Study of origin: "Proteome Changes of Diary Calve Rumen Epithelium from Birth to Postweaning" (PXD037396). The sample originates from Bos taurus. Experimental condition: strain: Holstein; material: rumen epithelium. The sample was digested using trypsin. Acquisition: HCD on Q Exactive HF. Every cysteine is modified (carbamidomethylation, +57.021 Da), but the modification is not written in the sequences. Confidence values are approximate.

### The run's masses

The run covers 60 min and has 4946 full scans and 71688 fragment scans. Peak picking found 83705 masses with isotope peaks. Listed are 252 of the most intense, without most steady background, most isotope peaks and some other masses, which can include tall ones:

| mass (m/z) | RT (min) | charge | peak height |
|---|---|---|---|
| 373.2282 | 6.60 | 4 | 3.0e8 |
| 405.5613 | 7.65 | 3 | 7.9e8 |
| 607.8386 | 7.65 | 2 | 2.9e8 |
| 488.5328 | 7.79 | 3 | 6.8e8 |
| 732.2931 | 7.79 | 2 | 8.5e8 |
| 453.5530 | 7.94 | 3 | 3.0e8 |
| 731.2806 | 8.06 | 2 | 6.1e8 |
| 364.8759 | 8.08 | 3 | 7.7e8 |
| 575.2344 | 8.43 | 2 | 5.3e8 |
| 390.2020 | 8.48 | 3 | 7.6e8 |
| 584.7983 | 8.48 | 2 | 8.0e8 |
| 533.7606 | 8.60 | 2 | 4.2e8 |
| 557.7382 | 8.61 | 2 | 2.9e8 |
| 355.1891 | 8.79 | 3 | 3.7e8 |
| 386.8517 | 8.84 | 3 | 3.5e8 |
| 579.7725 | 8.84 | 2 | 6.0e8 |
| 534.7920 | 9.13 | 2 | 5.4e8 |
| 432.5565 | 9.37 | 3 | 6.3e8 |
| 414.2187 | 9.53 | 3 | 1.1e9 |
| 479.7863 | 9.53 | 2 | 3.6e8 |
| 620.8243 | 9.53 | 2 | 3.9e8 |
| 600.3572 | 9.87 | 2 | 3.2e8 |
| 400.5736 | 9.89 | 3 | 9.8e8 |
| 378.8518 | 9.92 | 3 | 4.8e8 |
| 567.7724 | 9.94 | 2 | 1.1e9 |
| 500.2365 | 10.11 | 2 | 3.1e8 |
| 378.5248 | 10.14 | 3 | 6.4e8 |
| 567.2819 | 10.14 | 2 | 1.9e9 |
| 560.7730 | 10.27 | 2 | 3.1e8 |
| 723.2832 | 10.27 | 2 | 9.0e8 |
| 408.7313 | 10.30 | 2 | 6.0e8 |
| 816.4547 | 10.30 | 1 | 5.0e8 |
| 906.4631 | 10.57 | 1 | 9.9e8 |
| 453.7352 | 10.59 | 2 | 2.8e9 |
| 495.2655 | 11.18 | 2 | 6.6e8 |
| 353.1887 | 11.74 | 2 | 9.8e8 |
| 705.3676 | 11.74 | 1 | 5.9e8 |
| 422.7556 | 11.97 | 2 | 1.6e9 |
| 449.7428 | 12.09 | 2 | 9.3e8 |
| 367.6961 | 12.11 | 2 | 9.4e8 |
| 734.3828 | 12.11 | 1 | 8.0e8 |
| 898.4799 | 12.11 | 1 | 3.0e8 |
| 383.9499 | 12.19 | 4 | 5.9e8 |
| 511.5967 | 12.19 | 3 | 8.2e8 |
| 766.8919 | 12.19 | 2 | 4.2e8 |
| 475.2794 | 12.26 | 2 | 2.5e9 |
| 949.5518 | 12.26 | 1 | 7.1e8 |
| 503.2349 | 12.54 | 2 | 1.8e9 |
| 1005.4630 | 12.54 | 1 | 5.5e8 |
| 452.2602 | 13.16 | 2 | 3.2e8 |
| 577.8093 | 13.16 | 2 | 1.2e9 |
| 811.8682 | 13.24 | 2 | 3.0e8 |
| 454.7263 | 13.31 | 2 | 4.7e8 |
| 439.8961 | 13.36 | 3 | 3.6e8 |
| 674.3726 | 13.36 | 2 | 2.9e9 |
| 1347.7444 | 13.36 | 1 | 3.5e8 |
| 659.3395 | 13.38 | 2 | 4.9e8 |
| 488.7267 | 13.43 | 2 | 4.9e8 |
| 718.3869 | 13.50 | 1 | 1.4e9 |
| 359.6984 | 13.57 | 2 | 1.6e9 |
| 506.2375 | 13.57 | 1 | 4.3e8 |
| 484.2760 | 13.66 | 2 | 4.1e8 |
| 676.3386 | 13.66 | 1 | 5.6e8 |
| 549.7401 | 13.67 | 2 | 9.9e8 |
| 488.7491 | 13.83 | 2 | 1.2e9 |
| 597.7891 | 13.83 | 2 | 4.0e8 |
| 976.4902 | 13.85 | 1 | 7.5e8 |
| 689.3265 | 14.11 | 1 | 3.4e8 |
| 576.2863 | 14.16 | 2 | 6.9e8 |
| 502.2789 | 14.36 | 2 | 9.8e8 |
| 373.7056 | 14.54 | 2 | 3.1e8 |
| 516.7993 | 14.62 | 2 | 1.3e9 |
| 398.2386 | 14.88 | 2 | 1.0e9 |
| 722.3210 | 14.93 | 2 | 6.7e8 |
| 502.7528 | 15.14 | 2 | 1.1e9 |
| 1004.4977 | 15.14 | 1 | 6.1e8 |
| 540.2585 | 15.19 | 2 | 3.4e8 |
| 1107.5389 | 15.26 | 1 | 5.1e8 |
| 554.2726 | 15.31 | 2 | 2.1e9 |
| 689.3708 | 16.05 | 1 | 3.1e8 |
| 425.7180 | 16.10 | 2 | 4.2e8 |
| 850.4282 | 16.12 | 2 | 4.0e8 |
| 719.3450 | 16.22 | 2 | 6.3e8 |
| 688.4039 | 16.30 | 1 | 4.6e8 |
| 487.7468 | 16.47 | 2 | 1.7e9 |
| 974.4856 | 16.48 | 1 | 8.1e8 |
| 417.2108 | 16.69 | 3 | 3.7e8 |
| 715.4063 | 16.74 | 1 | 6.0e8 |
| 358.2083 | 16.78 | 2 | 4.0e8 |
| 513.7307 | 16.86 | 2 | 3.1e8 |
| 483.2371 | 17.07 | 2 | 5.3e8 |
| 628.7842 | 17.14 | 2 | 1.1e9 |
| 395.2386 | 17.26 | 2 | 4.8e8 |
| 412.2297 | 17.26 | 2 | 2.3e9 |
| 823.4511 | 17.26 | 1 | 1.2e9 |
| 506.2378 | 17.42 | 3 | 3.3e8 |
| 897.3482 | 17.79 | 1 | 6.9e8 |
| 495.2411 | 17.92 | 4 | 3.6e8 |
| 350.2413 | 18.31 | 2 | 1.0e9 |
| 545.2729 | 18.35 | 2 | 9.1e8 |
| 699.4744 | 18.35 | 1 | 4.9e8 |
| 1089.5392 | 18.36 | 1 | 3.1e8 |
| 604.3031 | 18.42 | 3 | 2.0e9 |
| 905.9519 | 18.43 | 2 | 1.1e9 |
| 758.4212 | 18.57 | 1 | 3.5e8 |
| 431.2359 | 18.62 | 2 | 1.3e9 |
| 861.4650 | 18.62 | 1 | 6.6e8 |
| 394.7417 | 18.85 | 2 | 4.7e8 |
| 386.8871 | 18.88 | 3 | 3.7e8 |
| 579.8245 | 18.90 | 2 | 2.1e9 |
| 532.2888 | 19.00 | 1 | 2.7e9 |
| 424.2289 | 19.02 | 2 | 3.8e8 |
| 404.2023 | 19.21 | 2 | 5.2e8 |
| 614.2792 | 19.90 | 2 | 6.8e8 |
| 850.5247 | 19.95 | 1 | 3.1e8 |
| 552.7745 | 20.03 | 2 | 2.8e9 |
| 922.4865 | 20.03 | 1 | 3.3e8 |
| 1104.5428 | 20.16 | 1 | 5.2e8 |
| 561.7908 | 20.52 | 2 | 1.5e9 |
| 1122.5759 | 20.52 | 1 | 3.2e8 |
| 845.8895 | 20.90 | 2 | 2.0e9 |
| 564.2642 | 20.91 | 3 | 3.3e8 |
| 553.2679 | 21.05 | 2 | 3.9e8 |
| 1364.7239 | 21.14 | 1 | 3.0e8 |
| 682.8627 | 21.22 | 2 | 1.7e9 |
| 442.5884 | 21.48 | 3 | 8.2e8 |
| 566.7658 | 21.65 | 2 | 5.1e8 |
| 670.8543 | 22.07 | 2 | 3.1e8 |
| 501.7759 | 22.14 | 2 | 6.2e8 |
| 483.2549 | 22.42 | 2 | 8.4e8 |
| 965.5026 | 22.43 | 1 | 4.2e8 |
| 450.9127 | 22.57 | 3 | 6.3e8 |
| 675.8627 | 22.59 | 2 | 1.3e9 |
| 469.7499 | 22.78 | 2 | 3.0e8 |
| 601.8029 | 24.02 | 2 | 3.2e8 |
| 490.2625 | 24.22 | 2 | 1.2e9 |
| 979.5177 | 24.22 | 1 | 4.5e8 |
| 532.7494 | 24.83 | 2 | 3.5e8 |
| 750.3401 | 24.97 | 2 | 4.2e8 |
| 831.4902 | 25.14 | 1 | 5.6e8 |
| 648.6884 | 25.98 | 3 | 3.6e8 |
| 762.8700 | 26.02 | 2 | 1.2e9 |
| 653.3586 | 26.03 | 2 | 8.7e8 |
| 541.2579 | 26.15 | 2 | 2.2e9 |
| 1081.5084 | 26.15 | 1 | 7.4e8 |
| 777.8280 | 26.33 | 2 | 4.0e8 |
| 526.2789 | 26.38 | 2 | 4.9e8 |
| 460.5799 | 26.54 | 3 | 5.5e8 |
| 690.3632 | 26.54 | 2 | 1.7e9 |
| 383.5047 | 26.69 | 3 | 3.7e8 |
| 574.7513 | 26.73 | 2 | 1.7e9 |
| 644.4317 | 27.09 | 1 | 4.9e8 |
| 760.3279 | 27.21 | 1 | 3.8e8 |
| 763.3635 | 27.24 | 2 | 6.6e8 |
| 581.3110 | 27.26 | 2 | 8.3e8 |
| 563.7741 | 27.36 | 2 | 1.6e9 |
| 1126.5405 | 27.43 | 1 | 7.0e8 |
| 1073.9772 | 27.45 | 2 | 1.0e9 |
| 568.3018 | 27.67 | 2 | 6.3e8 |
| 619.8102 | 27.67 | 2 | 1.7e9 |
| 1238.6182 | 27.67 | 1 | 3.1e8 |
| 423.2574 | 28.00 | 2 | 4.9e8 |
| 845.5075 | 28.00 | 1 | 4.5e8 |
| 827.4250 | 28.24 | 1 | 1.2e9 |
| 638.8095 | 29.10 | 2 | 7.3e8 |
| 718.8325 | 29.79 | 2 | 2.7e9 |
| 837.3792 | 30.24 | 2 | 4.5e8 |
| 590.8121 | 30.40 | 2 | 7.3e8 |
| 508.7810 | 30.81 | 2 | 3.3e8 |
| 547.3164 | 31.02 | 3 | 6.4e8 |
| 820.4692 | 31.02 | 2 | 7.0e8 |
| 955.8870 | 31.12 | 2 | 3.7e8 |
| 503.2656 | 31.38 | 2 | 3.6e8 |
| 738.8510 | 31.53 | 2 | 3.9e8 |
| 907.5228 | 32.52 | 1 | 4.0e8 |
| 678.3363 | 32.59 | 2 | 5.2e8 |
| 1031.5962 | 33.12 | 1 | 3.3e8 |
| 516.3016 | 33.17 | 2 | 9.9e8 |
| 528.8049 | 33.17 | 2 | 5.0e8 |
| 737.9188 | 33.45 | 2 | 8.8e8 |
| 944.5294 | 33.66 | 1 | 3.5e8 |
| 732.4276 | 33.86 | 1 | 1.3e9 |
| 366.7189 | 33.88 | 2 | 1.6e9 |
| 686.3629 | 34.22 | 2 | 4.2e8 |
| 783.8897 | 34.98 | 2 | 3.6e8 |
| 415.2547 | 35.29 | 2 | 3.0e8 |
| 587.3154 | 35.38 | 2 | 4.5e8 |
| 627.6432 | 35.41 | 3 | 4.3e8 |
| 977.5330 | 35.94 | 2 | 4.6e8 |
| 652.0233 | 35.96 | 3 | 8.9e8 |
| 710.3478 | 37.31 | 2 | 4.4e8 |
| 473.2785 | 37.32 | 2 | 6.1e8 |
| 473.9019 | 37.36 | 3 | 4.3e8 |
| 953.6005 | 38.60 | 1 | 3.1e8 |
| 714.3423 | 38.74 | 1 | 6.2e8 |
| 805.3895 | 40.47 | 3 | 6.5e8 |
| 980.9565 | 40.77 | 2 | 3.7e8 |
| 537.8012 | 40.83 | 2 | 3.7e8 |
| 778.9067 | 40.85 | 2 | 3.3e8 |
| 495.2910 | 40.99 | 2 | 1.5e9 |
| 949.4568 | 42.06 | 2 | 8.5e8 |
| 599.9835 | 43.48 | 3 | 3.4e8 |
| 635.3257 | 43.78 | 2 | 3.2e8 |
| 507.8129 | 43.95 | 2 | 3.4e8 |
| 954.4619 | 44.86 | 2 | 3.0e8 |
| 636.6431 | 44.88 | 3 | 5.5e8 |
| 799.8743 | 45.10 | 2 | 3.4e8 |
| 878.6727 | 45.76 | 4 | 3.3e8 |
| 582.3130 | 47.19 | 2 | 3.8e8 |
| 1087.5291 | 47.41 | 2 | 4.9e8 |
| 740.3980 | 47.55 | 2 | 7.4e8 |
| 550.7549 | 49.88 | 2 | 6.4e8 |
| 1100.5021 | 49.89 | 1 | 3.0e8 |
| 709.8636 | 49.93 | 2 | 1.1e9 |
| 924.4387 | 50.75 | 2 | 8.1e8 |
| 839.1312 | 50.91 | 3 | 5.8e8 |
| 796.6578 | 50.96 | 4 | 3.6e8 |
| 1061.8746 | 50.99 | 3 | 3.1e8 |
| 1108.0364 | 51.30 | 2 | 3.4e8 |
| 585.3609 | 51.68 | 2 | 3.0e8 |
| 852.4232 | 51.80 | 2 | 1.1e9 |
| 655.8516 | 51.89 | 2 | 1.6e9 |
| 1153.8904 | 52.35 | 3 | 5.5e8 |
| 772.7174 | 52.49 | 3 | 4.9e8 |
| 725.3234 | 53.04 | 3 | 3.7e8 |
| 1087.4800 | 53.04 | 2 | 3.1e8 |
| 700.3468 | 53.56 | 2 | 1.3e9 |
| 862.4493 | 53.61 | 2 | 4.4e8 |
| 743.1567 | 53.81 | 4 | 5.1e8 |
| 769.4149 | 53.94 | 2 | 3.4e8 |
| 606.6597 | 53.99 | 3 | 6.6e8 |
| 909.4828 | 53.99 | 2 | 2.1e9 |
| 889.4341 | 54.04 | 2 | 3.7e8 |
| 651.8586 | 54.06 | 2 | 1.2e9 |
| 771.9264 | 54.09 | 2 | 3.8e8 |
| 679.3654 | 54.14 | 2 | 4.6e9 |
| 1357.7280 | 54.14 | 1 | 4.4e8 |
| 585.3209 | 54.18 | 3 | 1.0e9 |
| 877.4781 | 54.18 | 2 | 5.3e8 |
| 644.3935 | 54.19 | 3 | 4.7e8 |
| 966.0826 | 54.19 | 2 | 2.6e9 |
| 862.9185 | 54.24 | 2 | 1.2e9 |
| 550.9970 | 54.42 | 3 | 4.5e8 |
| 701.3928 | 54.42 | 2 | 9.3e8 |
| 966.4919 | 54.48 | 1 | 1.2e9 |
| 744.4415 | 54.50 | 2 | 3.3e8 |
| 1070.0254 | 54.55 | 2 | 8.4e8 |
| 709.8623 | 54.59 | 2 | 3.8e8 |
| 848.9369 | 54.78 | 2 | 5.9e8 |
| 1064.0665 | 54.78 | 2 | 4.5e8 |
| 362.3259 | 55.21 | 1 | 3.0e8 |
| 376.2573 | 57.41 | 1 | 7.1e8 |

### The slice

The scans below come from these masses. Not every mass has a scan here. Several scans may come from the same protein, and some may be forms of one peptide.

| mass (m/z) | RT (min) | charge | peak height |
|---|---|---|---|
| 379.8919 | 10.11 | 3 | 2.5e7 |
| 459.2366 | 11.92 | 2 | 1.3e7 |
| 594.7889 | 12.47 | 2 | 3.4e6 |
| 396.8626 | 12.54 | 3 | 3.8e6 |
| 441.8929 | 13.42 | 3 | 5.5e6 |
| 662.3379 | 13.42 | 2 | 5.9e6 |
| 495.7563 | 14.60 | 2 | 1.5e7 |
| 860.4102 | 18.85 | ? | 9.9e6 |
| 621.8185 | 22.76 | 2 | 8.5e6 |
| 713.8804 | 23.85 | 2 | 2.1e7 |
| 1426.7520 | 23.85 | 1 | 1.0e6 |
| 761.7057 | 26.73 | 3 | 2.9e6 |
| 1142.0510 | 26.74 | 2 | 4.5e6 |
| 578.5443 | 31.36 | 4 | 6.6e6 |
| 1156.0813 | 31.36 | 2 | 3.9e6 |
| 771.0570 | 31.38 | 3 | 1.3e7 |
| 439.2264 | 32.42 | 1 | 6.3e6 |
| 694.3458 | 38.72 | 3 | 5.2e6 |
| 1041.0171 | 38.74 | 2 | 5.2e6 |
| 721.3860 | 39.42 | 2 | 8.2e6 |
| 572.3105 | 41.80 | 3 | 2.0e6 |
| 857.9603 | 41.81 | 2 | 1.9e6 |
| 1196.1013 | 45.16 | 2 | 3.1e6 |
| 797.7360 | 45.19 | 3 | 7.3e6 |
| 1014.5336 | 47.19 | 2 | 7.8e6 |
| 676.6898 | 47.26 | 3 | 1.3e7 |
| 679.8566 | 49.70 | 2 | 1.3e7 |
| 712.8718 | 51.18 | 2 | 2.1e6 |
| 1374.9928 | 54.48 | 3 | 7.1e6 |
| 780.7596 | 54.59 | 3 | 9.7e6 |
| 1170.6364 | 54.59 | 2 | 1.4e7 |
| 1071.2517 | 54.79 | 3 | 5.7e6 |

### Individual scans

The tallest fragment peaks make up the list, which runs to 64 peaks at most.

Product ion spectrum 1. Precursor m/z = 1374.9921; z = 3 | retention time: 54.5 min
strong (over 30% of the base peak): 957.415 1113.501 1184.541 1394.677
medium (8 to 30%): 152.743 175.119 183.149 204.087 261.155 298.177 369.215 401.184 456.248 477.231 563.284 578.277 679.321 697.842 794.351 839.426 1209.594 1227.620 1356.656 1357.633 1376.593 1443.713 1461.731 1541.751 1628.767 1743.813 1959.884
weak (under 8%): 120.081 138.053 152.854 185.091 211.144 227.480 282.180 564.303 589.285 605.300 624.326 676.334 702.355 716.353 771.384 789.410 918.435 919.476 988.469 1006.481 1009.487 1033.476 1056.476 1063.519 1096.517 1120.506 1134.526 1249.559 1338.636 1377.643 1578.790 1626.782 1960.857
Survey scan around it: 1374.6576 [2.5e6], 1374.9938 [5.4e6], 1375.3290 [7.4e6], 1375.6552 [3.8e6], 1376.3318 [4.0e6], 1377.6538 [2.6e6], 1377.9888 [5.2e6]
Top hit: SPLASPASQSTSLFSPSFSLGLSEDSFPIAGVYDTTTDNK at M+1
Reliability: 99%
Alternative assignments: none
From: Envoplakin (EVPL, E1B9N6)
Marked peaks: 261.16 -> y(2), 477.23 -> y(4), 578.28 -> y(5), 679.32 -> y(6), 794.35 -> y(7), 957.42 -> y(8), 1056.48 -> y(9), 1113.50 -> y(10), 1184.54 -> y(11), 1394.68 -> y(13), 697.84 -> y(13) 2+, 1541.75 -> y(14), 771.38 -> y(14) 2+, 1628.77 -> y(15), 1743.81 -> y(16), 1959.88 -> y(18), 185.09 -> b(2), 298.18 -> b(3), 369.22 -> b(4), 456.25 -> b(5), 624.33 -> b(7), 839.43 -> b(9), 1227.62 -> b(13), 1461.73 -> b(15), 1377.64 -> y(13)-NH3, 1009.49 -> b(11)-H2O, 1096.52 -> b(12)-H2O, 1209.59 -> b(13)-H2O, 1356.66 -> b(14)-H2O, 1443.71 -> b(15)-H2O, 183.15 -> internal PL-CO, 211.14 -> internal PL, 282.18 -> internal PLA, 120.08 -> imm(F)

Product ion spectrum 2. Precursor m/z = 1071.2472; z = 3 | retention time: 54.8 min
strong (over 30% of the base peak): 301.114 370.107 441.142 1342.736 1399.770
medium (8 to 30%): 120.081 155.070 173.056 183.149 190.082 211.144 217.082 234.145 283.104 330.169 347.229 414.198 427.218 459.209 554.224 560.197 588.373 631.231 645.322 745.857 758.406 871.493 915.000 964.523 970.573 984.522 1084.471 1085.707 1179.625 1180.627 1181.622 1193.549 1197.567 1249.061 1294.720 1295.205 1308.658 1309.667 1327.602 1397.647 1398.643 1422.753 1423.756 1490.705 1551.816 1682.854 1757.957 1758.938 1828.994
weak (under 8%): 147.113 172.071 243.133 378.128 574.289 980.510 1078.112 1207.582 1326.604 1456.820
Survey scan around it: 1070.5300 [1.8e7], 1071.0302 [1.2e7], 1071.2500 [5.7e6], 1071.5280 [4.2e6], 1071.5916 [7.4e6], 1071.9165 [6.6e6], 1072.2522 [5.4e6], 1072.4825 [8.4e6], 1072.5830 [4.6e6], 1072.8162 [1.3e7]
Top hit: DGQLPISEFALLVAGETKPCPSLSIGAIISK
Reliability: 90%
Alternative assignments: none
From: Envoplakin (EVPL, E1B9N6)
Marked peaks: 147.11 -> y(1), 234.15 -> y(2), 347.23 -> y(3), 588.37 -> y(6), 1342.74 -> y(13), 1757.96 -> y(17), 1828.99 -> y(18), 915.00 -> y(18) 2+, 964.52 -> y(19) 2+, 1294.72 -> y(25) 2+, 1399.77 -> y(27) 2+, 173.06 -> b(2), 301.11 -> b(3), 414.20 -> b(4), 283.10 -> b(3)-H2O, 330.17 -> internal ISE, 427.22 -> internal PISE, 574.29 -> internal PISEF, 645.32 -> internal PISEFA, 120.08 -> imm(F)

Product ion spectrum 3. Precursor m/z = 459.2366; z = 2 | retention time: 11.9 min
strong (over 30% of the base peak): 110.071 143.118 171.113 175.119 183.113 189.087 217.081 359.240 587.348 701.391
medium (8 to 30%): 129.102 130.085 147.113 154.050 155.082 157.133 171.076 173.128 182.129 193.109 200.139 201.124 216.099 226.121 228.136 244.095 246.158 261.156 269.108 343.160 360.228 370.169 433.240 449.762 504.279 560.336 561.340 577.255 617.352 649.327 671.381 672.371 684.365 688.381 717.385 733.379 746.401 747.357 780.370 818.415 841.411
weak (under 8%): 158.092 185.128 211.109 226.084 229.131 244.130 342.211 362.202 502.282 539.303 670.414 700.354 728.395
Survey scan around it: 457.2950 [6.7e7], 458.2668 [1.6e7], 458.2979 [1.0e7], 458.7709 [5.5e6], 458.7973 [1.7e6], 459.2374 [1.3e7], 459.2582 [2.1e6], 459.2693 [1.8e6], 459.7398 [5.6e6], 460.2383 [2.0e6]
Top hit: SENEVLAR
Reliability: 99%
Alternative assignments: none
From: Envoplakin (EVPL, E1B9N6)
Marked peaks: 175.12 -> y(1), 246.16 -> y(2), 359.24 -> y(3), 587.35 -> y(5), 701.39 -> y(6), 217.08 -> b(2), 158.09 -> y(1)-NH3, 229.13 -> y(2)-NH3, 342.21 -> y(3)-NH3, 684.37 -> y(6)-NH3, 189.09 -> a(2), 343.16 -> internal NEV

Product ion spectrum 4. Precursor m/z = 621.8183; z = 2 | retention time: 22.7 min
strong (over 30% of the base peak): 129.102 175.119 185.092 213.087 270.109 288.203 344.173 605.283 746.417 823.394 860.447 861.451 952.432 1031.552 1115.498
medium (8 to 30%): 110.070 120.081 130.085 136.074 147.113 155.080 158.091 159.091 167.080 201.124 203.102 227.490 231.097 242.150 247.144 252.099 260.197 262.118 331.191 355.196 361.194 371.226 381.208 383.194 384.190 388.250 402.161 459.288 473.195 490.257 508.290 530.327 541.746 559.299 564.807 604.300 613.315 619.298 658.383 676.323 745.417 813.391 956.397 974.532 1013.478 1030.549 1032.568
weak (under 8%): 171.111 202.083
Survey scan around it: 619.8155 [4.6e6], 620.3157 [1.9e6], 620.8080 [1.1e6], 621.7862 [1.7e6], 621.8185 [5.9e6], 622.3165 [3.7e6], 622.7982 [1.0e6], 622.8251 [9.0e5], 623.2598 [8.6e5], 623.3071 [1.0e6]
Top hit: DPGLDSQAAQLK
Reliability: 99%
Alternative assignments: none
From: Envoplakin (EVPL, E1B9N6)
Marked peaks: 147.11 -> y(1), 260.20 -> y(2), 388.25 -> y(3), 459.29 -> y(4), 530.33 -> y(5), 658.38 -> y(6), 745.42 -> y(7), 860.45 -> y(8), 1030.55 -> y(10), 213.09 -> b(2), 270.11 -> b(3), 383.19 -> b(4), 129.10 -> y(1)-H2O, 130.09 -> y(1)-NH3, 371.23 -> y(3)-NH3, 252.10 -> b(3)-H2O, 185.09 -> a(2), 355.20 -> a(4), 613.32 -> prec-NH3 2+, 402.16 -> internal DSQA

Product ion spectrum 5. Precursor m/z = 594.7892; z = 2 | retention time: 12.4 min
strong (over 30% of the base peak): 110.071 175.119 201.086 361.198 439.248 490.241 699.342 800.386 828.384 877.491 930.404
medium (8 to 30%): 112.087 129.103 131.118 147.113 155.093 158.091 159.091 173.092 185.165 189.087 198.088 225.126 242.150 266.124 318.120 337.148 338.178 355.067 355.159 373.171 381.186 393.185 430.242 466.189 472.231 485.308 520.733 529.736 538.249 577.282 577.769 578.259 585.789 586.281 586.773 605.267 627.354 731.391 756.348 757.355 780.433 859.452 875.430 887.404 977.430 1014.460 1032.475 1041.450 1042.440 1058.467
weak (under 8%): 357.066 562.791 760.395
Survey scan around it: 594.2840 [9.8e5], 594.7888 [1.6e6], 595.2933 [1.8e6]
Top hit: LQGERDEWR
Reliability: 99%
Alternative assignments: none
From: Envoplakin (EVPL, E1B9N6)
Marked peaks: 175.12 -> y(1), 361.20 -> y(2), 490.24 -> y(3), 605.27 -> y(4), 381.19 -> y(5) 2+, 538.25 -> y(8) 2+, 242.15 -> b(2), 699.34 -> b(6), 828.38 -> b(7), 1014.46 -> b(8), 158.09 -> y(1)-NH3, 472.23 -> y(3)-H2O, 930.40 -> y(7)-NH3, 1058.47 -> y(8)-NH3, 529.74 -> y(8)-NH3 2+, 225.13 -> b(2)-NH3, 800.39 -> a(7), 585.79 -> prec-H2O 2+, 586.28 -> prec-NH3 2+, 112.09 -> imm(R-NH3), 159.09 -> imm(W)

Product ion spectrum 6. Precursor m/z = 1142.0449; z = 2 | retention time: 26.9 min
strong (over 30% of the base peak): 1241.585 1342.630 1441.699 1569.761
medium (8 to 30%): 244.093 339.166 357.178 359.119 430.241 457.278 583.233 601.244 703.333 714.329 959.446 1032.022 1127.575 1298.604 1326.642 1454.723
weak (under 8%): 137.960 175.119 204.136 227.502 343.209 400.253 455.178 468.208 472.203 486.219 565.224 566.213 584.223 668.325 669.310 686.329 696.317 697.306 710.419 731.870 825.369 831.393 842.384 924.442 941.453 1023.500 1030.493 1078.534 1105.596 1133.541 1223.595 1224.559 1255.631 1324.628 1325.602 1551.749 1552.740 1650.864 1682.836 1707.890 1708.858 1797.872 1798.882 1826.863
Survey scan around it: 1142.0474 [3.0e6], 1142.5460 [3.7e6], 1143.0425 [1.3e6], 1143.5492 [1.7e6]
Top hit: ELNEDIQVTPNAQQGSESPAR
Reliability: 99%
Alternative assignments: none
From: Envoplakin (EVPL, E1B9N6)
Marked peaks: 175.12 -> y(1), 343.21 -> y(3), 430.24 -> y(4), 703.33 -> y(7), 831.39 -> y(8), 959.45 -> y(9), 1030.49 -> y(10), 1241.59 -> y(12), 1342.63 -> y(13), 1441.70 -> y(14), 1569.76 -> y(15), 1682.84 -> y(16), 1797.87 -> y(17), 357.18 -> b(3), 486.22 -> b(4), 601.24 -> b(5), 714.33 -> b(6), 842.38 -> b(7), 941.45 -> b(8), 1324.63 -> b(12), 1224.56 -> y(12)-NH3, 1325.60 -> y(13)-NH3, 1551.75 -> y(15)-H2O, 1552.74 -> y(15)-NH3, 339.17 -> b(3)-H2O, 468.21 -> b(4)-H2O, 583.23 -> b(5)-H2O, 584.22 -> b(5)-NH3, 696.32 -> b(6)-H2O, 697.31 -> b(6)-NH3, 825.37 -> b(7)-NH3, 1133.54 -> prec-NH3 2+, 244.09 -> internal NE, 359.12 -> internal NED, 472.20 -> internal LNED, 1798.88 -> y(17) M+1

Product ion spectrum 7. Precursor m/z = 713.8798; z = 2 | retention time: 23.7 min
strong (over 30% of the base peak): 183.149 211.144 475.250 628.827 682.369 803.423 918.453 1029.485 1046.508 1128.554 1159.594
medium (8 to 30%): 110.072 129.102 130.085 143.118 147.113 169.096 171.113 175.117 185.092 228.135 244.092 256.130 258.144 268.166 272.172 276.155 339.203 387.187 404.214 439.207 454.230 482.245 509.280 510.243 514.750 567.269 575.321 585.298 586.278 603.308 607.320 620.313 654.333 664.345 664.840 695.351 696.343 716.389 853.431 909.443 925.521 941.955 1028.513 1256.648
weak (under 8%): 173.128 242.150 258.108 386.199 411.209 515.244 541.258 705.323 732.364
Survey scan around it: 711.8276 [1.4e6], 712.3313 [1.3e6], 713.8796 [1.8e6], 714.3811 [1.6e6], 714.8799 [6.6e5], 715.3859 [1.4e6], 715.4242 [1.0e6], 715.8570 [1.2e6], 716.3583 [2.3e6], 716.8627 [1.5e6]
Top hit: VAPLQDSIQAQEK
Reliability: 99%
Alternative assignments: none
From: Envoplakin (EVPL, E1B9N6)
Marked peaks: 147.11 -> y(1), 276.16 -> y(2), 404.21 -> y(3), 475.25 -> y(4), 603.31 -> y(5), 716.39 -> y(6), 803.42 -> y(7), 918.45 -> y(8), 1046.51 -> y(9), 1159.59 -> y(10), 1256.65 -> y(11), 628.83 -> y(11) 2+, 664.35 -> y(12) 2+, 171.11 -> b(2), 268.17 -> b(3), 129.10 -> y(1)-H2O, 130.09 -> y(1)-NH3, 258.14 -> y(2)-H2O, 386.20 -> y(3)-H2O, 387.19 -> y(3)-NH3, 585.30 -> y(5)-H2O, 586.28 -> y(5)-NH3, 1029.49 -> y(9)-NH3, 514.75 -> y(9)-H2O 2+, 515.24 -> y(9)-NH3 2+, 620.31 -> y(11)-NH3 2+, 143.12 -> a(2), 169.10 -> internal AP, 183.15 -> internal PL-CO, 211.14 -> internal PL, 242.15 -> internal LQ, 244.09 -> internal QD, 258.11 -> internal QE, 339.20 -> internal PLQ, 454.23 -> internal PLQD, 541.26 -> internal PLQDS

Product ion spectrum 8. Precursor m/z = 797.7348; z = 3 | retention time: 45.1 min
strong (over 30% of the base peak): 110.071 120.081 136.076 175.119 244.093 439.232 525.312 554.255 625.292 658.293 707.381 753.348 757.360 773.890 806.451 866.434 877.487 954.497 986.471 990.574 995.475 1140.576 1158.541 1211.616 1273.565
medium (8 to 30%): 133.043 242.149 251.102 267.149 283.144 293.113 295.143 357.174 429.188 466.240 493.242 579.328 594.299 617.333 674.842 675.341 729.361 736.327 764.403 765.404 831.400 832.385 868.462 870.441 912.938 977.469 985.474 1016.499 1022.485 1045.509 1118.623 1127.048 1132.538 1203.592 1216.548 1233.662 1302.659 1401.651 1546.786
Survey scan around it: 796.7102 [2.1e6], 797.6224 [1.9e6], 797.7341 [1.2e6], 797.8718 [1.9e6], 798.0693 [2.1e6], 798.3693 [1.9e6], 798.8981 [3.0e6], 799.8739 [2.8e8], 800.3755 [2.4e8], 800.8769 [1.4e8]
Top hit: LSQHLQVALQDYELQADTYR
Reliability: 99%
Alternative assignments: none
From: Envoplakin (EVPL, E1B9N6)
Marked peaks: 175.12 -> y(1), 439.23 -> y(3), 554.26 -> y(4), 625.29 -> y(5), 753.35 -> y(6), 866.43 -> y(7), 995.48 -> y(8), 1158.54 -> y(9), 1273.57 -> y(10), 466.24 -> b(4), 579.33 -> b(5), 707.38 -> b(6), 806.45 -> b(7), 877.49 -> b(8), 990.57 -> b(9), 1118.62 -> b(10), 1233.66 -> b(11), 617.33 -> b(11) 2+, 736.33 -> y(6)-NH3, 977.47 -> y(8)-H2O, 242.15 -> internal LQ, 244.09 -> internal QD, 293.11 -> internal YE, 357.17 -> internal LQD, 110.07 -> imm(H), 136.08 -> imm(Y)
Likely interfering peptide: YQHTGAVLDCAFYDPTHAWSGGLDHQLK (4+, m/z 797.62): 429.19 -> b(3), 525.31 -> y(4), 658.29 -> b(6), 757.36 -> b(7), 870.44 -> b(8), 954.50 -> y(9), 985.47 -> b(9), 1140.58 -> y(10), 1211.62 -> y(11)

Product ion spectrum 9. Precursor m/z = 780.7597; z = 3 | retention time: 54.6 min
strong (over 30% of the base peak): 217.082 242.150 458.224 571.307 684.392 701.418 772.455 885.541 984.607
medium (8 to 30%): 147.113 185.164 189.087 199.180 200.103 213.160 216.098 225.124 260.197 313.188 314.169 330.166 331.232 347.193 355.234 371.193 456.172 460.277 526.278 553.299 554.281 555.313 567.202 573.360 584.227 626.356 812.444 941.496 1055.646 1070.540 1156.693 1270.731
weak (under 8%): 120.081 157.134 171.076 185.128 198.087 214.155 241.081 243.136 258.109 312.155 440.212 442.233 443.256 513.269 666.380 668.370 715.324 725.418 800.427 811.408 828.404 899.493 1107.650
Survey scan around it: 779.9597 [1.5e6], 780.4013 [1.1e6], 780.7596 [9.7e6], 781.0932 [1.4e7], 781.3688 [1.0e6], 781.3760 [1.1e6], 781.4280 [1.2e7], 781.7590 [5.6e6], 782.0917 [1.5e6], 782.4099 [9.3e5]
Top hit: SELQLLQEENTAVLAQLEALK
Reliability: 99%
Alternative assignments: none
From: Envoplakin (EVPL, E1B9N6)
Marked peaks: 147.11 -> y(1), 260.20 -> y(2), 331.23 -> y(3), 460.28 -> y(4), 573.36 -> y(5), 701.42 -> y(6), 772.46 -> y(7), 885.54 -> y(8), 984.61 -> y(9), 1055.65 -> y(10), 1156.69 -> y(11), 1270.73 -> y(12), 217.08 -> b(2), 330.17 -> b(3), 458.22 -> b(4), 571.31 -> b(5), 684.39 -> b(6), 812.44 -> b(7), 941.50 -> b(8), 1070.54 -> b(9), 312.16 -> b(3)-H2O, 440.21 -> b(4)-H2O, 553.30 -> b(5)-H2O, 554.28 -> b(5)-NH3, 666.38 -> b(6)-H2O, 189.09 -> a(2), 157.13 -> internal LA-CO, 185.13 -> internal LA, 185.16 -> internal VL-CO, 198.09 -> internal NT-H2O, 200.10 -> internal AQ, 213.16 -> internal VL, 214.16 -> internal LQ-CO, 216.10 -> internal NT, 225.12 -> internal EL-H2O, 242.15 -> internal LQ, 243.14 -> internal EL, 258.11 -> internal QE, 313.19 -> internal LAQ, 314.17 -> internal LEA, 355.23 -> internal LQL, 371.19 -> internal ELQ, 442.23 -> internal AQLE

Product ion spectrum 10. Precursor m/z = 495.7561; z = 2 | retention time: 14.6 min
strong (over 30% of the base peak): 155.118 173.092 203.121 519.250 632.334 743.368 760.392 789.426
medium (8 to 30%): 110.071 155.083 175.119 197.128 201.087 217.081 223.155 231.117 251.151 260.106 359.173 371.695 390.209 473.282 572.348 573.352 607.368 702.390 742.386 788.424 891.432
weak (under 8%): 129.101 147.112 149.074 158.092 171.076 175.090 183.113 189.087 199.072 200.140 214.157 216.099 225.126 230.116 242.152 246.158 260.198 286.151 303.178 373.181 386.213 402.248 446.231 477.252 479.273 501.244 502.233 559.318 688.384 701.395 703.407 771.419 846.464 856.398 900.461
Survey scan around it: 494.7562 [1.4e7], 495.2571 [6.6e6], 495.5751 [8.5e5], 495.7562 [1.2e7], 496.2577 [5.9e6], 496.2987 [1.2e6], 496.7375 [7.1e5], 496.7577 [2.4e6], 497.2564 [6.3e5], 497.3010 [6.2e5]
Top hit: VMQLESQR
Reliability: 99%
Alternative assignments: none
From: Envoplakin (EVPL, E1B9N6)
Marked peaks: 175.12 -> y(1), 303.18 -> y(2), 390.21 -> y(3), 519.25 -> y(4), 632.33 -> y(5), 760.39 -> y(6), 891.43 -> y(7), 231.12 -> b(2), 359.17 -> b(3), 158.09 -> y(1)-NH3, 286.15 -> y(2)-NH3, 373.18 -> y(3)-NH3, 501.24 -> y(4)-H2O, 742.39 -> y(6)-H2O, 743.37 -> y(6)-NH3, 371.70 -> y(6)-H2O 2+, 203.12 -> a(2), 189.09 -> internal ES-CO, 199.07 -> internal ES-H2O, 216.10 -> internal SQ, 217.08 -> internal ES, 260.11 -> internal MQ, 502.23 -> internal MQLE

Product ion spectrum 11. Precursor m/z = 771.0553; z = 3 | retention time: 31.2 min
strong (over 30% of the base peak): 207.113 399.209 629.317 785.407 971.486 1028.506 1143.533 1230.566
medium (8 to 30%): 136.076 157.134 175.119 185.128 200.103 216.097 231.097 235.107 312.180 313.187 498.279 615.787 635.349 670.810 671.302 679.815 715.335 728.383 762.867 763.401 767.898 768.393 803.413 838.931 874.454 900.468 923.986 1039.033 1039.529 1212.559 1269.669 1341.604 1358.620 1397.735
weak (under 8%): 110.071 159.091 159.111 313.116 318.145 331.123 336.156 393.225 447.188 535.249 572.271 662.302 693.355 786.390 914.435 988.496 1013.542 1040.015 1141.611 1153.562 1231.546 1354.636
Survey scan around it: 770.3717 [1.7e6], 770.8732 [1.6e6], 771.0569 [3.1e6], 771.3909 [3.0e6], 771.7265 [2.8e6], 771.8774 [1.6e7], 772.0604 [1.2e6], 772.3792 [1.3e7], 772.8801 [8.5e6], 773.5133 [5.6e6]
Top hit: AYTEVAAAHQQQLHQLEFAR
Reliability: 99%
Alternative assignments: none
From: Envoplakin (EVPL, E1B9N6)
Marked peaks: 175.12 -> y(1), 393.23 -> y(3), 635.35 -> y(5), 763.40 -> y(6), 900.47 -> y(7), 1013.54 -> y(8), 1141.61 -> y(9), 1269.67 -> y(10), 1397.74 -> y(11), 767.90 -> y(12) 2+, 803.41 -> y(13) 2+, 838.93 -> y(14) 2+, 874.45 -> y(15) 2+, 923.99 -> y(16) 2+, 1039.03 -> y(18) 2+, 235.11 -> b(2), 336.16 -> b(3), 914.44 -> b(9), 498.28 -> y(8)-H2O 2+, 318.15 -> b(3)-H2O, 447.19 -> b(4)-H2O, 207.11 -> a(2), 313.19 -> internal VAAA, 110.07 -> imm(H), 136.08 -> imm(Y), 768.39 -> y(12) 2+ M+1, 1039.53 -> y(18) 2+ M+1

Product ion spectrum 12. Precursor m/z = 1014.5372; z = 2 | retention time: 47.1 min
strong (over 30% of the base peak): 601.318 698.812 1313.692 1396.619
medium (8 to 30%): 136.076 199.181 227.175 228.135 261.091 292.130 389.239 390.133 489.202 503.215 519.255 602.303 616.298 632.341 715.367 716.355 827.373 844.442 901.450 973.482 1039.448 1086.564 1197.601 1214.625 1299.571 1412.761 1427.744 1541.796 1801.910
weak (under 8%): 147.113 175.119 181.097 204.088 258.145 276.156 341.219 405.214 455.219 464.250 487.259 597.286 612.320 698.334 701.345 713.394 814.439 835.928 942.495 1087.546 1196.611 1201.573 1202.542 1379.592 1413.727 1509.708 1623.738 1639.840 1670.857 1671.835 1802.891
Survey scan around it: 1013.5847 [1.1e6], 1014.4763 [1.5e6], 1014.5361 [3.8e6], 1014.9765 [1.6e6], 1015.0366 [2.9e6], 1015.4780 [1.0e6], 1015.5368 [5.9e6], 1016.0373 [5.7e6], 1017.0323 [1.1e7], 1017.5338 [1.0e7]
Top hit: IIMEEVVQLEKDPDLEK
Reliability: 99%
Alternative assignments: none
From: Envoplakin (EVPL, E1B9N6)
Marked peaks: 147.11 -> y(1), 276.16 -> y(2), 389.24 -> y(3), 601.32 -> y(5), 844.44 -> y(7), 973.48 -> y(8), 1086.56 -> y(9), 1214.63 -> y(10), 1313.69 -> y(11), 1412.76 -> y(12), 1541.80 -> y(13), 1670.86 -> y(14), 835.93 -> y(14) 2+, 901.45 -> y(15) 2+, 227.18 -> b(2), 487.26 -> b(4), 616.30 -> b(5), 715.37 -> b(6), 814.44 -> b(7), 942.50 -> b(8), 1427.74 -> b(12), 1639.84 -> b(14), 258.15 -> y(2)-H2O, 698.33 -> y(6)-H2O, 1196.61 -> y(10)-H2O, 1197.60 -> y(10)-NH3, 199.18 -> a(2), 228.14 -> internal VQ, 261.09 -> internal ME, 341.22 -> internal VQL, 390.13 -> internal MEE, 489.20 -> internal MEEV, 503.22 -> internal IMEE
Likely interfering peptide: YQLNLPPYPDTECVYR (2+, m/z 1014.48): 175.12 -> y(1), 292.13 -> b(2), 405.21 -> b(3), 519.26 -> b(4), 632.34 -> b(5), 827.37 -> y(6), 1039.45 -> y(8), 1299.57 -> y(10), 1396.62 -> y(11), 1509.71 -> y(12), 1623.74 -> y(13)

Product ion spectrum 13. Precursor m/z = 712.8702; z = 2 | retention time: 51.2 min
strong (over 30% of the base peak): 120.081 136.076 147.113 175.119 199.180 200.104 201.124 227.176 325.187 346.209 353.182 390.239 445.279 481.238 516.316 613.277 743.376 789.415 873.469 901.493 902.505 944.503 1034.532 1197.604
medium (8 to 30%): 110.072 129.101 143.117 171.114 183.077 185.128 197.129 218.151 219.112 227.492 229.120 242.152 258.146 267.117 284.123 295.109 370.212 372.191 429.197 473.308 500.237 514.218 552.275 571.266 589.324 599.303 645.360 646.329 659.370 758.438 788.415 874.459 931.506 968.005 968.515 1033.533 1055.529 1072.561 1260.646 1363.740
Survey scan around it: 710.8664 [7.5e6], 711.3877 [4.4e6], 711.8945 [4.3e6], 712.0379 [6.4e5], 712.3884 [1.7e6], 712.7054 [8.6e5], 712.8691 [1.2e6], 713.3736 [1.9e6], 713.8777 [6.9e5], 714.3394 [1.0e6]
Top hit: [Gln->pyro-Glu]-QAGLQADLEAVAQK
Reliability: 99%
Alternative assignments: none
From: Envoplakin (EVPL, E1B9N6)
Marked peaks: 147.11 -> y(1), 346.21 -> y(3), 445.28 -> y(4), 516.32 -> y(5), 645.36 -> y(6), 758.44 -> y(7), 873.47 -> y(8), 944.50 -> y(9), 1072.56 -> y(10), 183.08 -> b(2), 353.18 -> b(4), 481.24 -> b(5), 552.28 -> b(6), 129.10 -> y(1)-H2O, 258.15 -> y(2)-NH3, 1055.53 -> y(10)-NH3, 325.19 -> a(4), 242.15 -> internal AGL, 370.21 -> internal AGLQ, 429.20 -> internal ADLE
Likely interfering peptide: LLYMLEADAAIAK (2+, m/z 711.39): 218.15 -> y(2), 227.18 -> b(2), 390.24 -> b(3), 473.31 -> y(5), 659.37 -> y(7), 788.42 -> y(8)

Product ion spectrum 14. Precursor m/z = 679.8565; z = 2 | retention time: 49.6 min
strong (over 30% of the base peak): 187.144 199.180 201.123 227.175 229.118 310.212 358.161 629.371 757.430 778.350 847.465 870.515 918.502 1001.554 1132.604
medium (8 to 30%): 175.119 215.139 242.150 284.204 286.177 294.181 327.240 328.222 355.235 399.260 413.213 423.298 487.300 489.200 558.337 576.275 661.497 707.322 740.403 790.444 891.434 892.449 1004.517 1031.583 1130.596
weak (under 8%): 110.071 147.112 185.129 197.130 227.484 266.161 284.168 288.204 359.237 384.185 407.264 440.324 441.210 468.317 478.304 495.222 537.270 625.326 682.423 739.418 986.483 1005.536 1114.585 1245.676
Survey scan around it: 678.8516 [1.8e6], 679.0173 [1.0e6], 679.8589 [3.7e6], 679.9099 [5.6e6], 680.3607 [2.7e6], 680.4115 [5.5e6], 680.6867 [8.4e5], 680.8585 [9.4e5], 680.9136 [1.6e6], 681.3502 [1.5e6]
Top hit: DLEMLQAAQALR
Reliability: 99%
Alternative assignments: none
From: Envoplakin (EVPL, E1B9N6)
Marked peaks: 175.12 -> y(1), 288.20 -> y(2), 359.24 -> y(3), 487.30 -> y(4), 558.34 -> y(5), 629.37 -> y(6), 757.43 -> y(7), 870.52 -> y(8), 1001.55 -> y(9), 1130.60 -> y(10), 229.12 -> b(2), 358.16 -> b(3), 489.20 -> b(4), 740.40 -> y(7)-NH3, 201.12 -> a(2)
Likely interfering peptide: IITLAGPTNAIFK (2+, m/z 679.91): 147.11 -> y(1), 227.18 -> b(2), 294.18 -> y(2), 328.22 -> b(3), 407.26 -> y(3), 478.30 -> y(4), 790.44 -> y(7), 847.47 -> y(8), 918.50 -> y(9), 1031.58 -> y(10)

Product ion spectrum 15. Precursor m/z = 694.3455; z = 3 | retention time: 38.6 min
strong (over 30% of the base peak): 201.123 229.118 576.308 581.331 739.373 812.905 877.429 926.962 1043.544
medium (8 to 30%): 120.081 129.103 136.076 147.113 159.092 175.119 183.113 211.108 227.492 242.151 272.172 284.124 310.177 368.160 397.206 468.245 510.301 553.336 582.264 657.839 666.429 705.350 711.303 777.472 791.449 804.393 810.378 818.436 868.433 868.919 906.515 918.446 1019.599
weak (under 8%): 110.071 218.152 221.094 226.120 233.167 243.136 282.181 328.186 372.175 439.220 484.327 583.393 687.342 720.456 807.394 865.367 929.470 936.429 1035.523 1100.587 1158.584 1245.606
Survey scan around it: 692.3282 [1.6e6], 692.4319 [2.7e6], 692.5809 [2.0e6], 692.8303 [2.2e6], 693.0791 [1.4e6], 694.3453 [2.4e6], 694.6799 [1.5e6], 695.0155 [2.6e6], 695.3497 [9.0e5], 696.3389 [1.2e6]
Top hit: EVVEFYRDPQLESNLSR
Reliability: 99%
Alternative assignments: none
From: Envoplakin (EVPL, E1B9N6)
Marked peaks: 175.12 -> y(1), 576.31 -> y(5), 705.35 -> y(6), 818.44 -> y(7), 1043.54 -> y(9), 1158.58 -> y(10), 657.84 -> y(11) 2+, 739.37 -> y(12) 2+, 812.91 -> y(13) 2+, 877.43 -> y(14) 2+, 926.96 -> y(15) 2+, 229.12 -> b(2), 328.19 -> b(3), 687.34 -> y(6)-H2O, 929.47 -> y(8)-NH3, 804.39 -> y(13)-NH3 2+, 868.43 -> y(14)-H2O 2+, 868.92 -> y(14)-NH3 2+, 918.45 -> y(15)-NH3 2+, 211.11 -> b(2)-H2O, 310.18 -> b(3)-H2O, 439.22 -> b(4)-H2O, 201.12 -> a(2), 226.12 -> internal PQ, 242.15 -> internal QL, 243.14 -> internal LE, 468.25 -> internal PQLE, 582.26 -> internal FYRD, 120.08 -> imm(F), 136.08 -> imm(Y)

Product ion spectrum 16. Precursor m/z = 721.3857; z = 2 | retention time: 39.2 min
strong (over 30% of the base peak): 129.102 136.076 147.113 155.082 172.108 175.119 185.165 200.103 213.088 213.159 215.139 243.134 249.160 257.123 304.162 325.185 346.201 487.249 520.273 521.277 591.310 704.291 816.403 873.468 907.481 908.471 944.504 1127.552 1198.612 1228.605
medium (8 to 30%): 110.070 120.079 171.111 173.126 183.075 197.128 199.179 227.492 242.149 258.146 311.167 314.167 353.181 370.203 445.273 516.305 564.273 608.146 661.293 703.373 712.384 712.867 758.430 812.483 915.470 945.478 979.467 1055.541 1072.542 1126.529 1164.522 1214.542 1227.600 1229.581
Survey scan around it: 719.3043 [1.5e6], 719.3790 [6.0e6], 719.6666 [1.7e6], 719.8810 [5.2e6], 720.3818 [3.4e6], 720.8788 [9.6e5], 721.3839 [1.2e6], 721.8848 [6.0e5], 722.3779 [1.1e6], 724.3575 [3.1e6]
Compared with scan 13, the neutral mass is about 17.03 Da heavier. Shared peaks include that scan's y(1), y(4), y(5), y(7), y(8) and y(9). Moved by the same mass: scan 13's b(2) to 200.10, b(4) to 370.20.
Top hit: QAGLQADLEAVAQK
Reliability: 99%
Alternative assignments: none
From: Envoplakin (EVPL, E1B9N6)
Marked peaks: 147.11 -> y(1), 445.27 -> y(4), 516.31 -> y(5), 758.43 -> y(7), 873.47 -> y(8), 944.50 -> y(9), 200.10 -> b(2), 257.12 -> b(3), 370.20 -> b(4), 129.10 -> y(1)-H2O, 258.15 -> y(2)-NH3, 1055.54 -> y(10)-NH3, 183.08 -> b(2)-NH3, 353.18 -> b(4)-NH3, 979.47 -> b(10)-H2O, 172.11 -> a(2), 712.38 -> prec-H2O 2+, 712.87 -> prec-NH3 2+, 242.15 -> internal AGL

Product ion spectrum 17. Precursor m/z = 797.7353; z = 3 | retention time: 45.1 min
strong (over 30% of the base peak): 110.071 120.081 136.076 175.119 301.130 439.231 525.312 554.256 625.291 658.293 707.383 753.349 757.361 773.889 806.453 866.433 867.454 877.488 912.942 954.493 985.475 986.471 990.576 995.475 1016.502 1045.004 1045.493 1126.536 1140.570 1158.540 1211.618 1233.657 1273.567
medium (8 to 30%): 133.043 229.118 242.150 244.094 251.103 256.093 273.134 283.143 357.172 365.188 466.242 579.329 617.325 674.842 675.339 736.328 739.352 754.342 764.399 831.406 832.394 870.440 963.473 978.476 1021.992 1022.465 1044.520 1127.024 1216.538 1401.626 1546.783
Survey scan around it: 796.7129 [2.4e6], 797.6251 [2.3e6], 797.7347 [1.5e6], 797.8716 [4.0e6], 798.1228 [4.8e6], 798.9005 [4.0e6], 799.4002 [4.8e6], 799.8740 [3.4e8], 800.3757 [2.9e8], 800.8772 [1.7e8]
The same precursor as scan 8 and at about the same time. Shared peaks include scan 8's y(3), y(4), y(5), y(6), y(7), y(8), y(9) and y(10).
Top hit: LSQHLQVALQDYELQADTYR
Reliability: 99%
Alternative assignments: none
From: Envoplakin (EVPL, E1B9N6)
Marked peaks: 175.12 -> y(1), 439.23 -> y(3), 554.26 -> y(4), 625.29 -> y(5), 753.35 -> y(6), 866.43 -> y(7), 995.48 -> y(8), 1158.54 -> y(9), 1273.57 -> y(10), 1401.63 -> y(11), 963.47 -> y(16) 2+, 466.24 -> b(4), 579.33 -> b(5), 707.38 -> b(6), 806.45 -> b(7), 877.49 -> b(8), 990.58 -> b(9), 1233.66 -> b(11), 617.33 -> b(11) 2+, 736.33 -> y(6)-NH3, 954.49 -> y(16)-H2O 2+, 242.15 -> internal LQ, 244.09 -> internal QD, 110.07 -> imm(H), 136.08 -> imm(Y)
Likely interfering peptide: YQHTGAVLDCAFYDPTHAWSGGLDHQLK (4+, m/z 797.62): 525.31 -> y(4), 658.29 -> b(6), 757.36 -> b(7), 870.44 -> b(8), 985.48 -> b(9), 1140.57 -> y(10), 1211.62 -> y(11), 1216.54 -> b(11), 1546.78 -> y(14)

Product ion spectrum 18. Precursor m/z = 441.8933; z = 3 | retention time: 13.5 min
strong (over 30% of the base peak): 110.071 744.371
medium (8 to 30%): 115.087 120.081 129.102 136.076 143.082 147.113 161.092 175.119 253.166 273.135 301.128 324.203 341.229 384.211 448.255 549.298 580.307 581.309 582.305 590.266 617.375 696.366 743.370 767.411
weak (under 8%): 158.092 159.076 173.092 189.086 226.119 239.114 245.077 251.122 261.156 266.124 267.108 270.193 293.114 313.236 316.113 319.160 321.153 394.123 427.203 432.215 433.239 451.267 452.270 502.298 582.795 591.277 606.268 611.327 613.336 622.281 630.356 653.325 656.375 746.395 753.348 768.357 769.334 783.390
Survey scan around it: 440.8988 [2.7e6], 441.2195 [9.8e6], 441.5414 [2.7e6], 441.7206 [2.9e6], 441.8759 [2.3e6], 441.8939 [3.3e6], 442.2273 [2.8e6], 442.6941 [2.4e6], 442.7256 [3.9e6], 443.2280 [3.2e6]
Top hit: AAEDAVHQLQNK
Reliability: 99%
Alternative assignments: none
From: Envoplakin (EVPL, E1B9N6)
Marked peaks: 147.11 -> y(1), 261.16 -> y(2), 502.30 -> y(4), 630.36 -> y(5), 767.41 -> y(6), 384.21 -> y(6) 2+, 143.08 -> b(2), 129.10 -> y(1)-H2O, 613.34 -> y(5)-NH3, 115.09 -> a(2), 316.11 -> internal AED, 110.07 -> imm(H)

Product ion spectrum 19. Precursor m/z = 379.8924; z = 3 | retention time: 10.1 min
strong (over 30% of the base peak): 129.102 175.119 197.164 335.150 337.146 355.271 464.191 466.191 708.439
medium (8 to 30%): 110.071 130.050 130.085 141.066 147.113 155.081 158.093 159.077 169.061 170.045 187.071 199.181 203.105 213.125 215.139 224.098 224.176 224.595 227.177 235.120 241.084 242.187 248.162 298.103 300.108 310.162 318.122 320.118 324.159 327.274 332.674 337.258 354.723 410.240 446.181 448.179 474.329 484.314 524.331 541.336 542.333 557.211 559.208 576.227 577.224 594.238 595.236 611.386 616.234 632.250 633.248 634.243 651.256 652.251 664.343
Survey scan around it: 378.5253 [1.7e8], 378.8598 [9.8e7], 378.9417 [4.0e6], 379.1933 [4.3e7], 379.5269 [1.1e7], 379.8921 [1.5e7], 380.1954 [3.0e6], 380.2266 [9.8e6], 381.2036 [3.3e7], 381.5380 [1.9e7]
Top hit: KATEPHLLTK
Reliability: 90%
Alternative assignments: none
From: Envoplakin (EVPL, E1B9N6)
Marked peaks: 147.11 -> y(1), 248.16 -> y(2), 474.33 -> y(4), 611.39 -> y(5), 708.44 -> y(6), 354.72 -> y(6) 2+, 664.34 -> b(6), 332.67 -> b(6) 2+, 129.10 -> y(1)-H2O, 130.09 -> y(1)-NH3, 410.24 -> y(7)-H2O 2+, 324.16 -> b(6)-NH3 2+, 110.07 -> imm(H)
Likely interfering peptide: KLLEGEECR (3+, m/z 378.53): 175.12 -> y(1), 242.19 -> b(2), 335.15 -> y(2), 355.27 -> b(3), 464.19 -> y(3), 484.31 -> b(4), 541.34 -> b(5)

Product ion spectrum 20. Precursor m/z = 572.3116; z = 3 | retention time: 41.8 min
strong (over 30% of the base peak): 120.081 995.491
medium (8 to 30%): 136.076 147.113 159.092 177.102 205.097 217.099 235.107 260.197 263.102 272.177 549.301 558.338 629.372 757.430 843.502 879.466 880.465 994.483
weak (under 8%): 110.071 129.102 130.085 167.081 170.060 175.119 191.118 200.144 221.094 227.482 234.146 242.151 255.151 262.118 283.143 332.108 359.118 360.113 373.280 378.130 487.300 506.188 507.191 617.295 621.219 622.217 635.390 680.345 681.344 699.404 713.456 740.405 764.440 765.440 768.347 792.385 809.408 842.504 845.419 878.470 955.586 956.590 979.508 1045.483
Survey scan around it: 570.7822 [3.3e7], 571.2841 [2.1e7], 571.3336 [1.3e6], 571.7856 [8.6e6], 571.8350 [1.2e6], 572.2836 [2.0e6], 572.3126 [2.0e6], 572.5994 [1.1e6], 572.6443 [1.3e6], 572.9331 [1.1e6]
Relative to scan 14, the neutral mass is about 356.21 Da heavier. Recurring here: scan 14's y(1), y(4), y(5), y(6) and y(7). Moved by the same mass: that scan's b(4) to 845.42 (b(7) here).
Top hit: VEKDLEMLQAAQALR
Reliability: 90%
Alternative assignments: none
From: Envoplakin (EVPL, E1B9N6)
Marked peaks: 175.12 -> y(1), 487.30 -> y(4), 558.34 -> y(5), 629.37 -> y(6), 757.43 -> y(7), 845.42 -> b(7), 740.41 -> y(7)-NH3

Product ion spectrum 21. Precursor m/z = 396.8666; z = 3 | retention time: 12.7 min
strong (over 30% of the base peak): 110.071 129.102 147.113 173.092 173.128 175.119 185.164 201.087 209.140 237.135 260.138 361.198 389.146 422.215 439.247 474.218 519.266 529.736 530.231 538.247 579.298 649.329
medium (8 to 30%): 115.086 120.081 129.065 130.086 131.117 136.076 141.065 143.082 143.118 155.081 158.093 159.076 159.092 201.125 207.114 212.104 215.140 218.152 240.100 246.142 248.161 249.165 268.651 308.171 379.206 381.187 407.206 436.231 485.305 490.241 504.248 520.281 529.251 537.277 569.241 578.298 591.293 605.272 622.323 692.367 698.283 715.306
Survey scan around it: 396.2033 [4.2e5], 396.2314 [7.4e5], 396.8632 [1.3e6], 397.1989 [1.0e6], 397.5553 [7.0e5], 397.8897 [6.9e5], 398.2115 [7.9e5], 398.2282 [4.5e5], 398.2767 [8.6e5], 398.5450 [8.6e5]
The same neutral mass as scan 5, in a different charge state and at about the same time. Recurring here: scan 5's y(1), y(2), y(3), y(4), y(5) 2+ and y(8) 2+.
Top hit: LQGERDEWR
Reliability: 90%
Alternative assignments: none
From: Envoplakin (EVPL, E1B9N6)
Marked peaks: 175.12 -> y(1), 361.20 -> y(2), 490.24 -> y(3), 605.27 -> y(4), 381.19 -> y(5) 2+, 474.22 -> y(7) 2+, 538.25 -> y(8) 2+, 158.09 -> y(1)-NH3, 529.25 -> y(8)-H2O 2+, 529.74 -> y(8)-NH3 2+, 159.09 -> imm(W)

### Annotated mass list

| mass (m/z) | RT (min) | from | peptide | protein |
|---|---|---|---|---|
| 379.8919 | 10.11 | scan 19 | KATEPHLLTK | EVPL |
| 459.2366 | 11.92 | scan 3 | SENEVLAR | EVPL |
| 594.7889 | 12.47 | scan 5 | LQGERDEWR | EVPL |
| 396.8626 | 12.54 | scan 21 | LQGERDEWR | EVPL |
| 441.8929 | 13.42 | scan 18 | AAEDAVHQLQNK | EVPL |
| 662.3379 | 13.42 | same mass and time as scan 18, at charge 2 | AAEDAVHQLQNK | EVPL |
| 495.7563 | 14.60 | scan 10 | VMQLESQR | EVPL |
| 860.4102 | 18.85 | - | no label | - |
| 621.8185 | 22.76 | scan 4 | DPGLDSQAAQLK | EVPL |
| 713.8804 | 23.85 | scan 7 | VAPLQDSIQAQEK | EVPL |
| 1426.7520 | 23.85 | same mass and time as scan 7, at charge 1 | VAPLQDSIQAQEK | EVPL |
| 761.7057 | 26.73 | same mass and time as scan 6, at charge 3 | ELNEDIQVTPNAQQGSESPAR | EVPL |
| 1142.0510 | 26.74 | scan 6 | ELNEDIQVTPNAQQGSESPAR | EVPL |
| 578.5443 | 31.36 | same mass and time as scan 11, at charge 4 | AYTEVAAAHQQQLHQLEFAR | EVPL |
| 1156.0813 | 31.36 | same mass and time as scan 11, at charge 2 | AYTEVAAAHQQQLHQLEFAR | EVPL |
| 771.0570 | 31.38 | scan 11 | AYTEVAAAHQQQLHQLEFAR | EVPL |
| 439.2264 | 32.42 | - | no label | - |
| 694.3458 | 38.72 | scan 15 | EVVEFYRDPQLESNLSR | EVPL |
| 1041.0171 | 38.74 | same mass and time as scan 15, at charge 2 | EVVEFYRDPQLESNLSR | EVPL |
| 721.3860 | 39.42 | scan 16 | QAGLQADLEAVAQK | EVPL |
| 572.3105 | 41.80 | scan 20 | VEKDLEMLQAAQALR | EVPL |
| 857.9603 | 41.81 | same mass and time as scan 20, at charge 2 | VEKDLEMLQAAQALR | EVPL |
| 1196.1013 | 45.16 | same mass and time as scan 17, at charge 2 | LSQHLQVALQDYELQADTYR | EVPL |
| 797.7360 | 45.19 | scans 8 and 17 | LSQHLQVALQDYELQADTYR | EVPL |
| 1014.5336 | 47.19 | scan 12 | IIMEEVVQLEKDPDLEK | EVPL |
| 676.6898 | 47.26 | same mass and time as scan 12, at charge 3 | IIMEEVVQLEKDPDLEK | EVPL |
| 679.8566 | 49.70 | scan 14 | DLEMLQAAQALR | EVPL |
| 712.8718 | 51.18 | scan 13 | [Gln->pyro-Glu]-QAGLQADLEAVAQK | EVPL |
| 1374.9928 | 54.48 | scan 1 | SPLASPASQSTSLFSPSFSLGLSEDSFPIAGVYDTTTDNK at M+1 | EVPL |
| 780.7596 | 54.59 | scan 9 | SELQLLQEENTAVLAQLEALK | EVPL |
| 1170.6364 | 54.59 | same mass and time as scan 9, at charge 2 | SELQLLQEENTAVLAQLEALK | EVPL |
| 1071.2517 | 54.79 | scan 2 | DGQLPISEFALLVAGETKPCPSLSIGAIISK | EVPL |

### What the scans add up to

- Scans 1, 2, 3, 4, 5, 6, 7, 8, 9, 10, 11, 12, 13, 14, 15, 16, 17, 18, 19, 20 and 21: 18 peptides of Envoplakin (EVPL, E1B9N6). These scans cover residues 804-823, 840-852, 857-876, 883-903, 952-968, 980-1011, 1019-1051, 1076-1090, 1158-1165, 1288-1296, 1340-1351, 1444-1460 and 1752-1822 of its 2017 residues.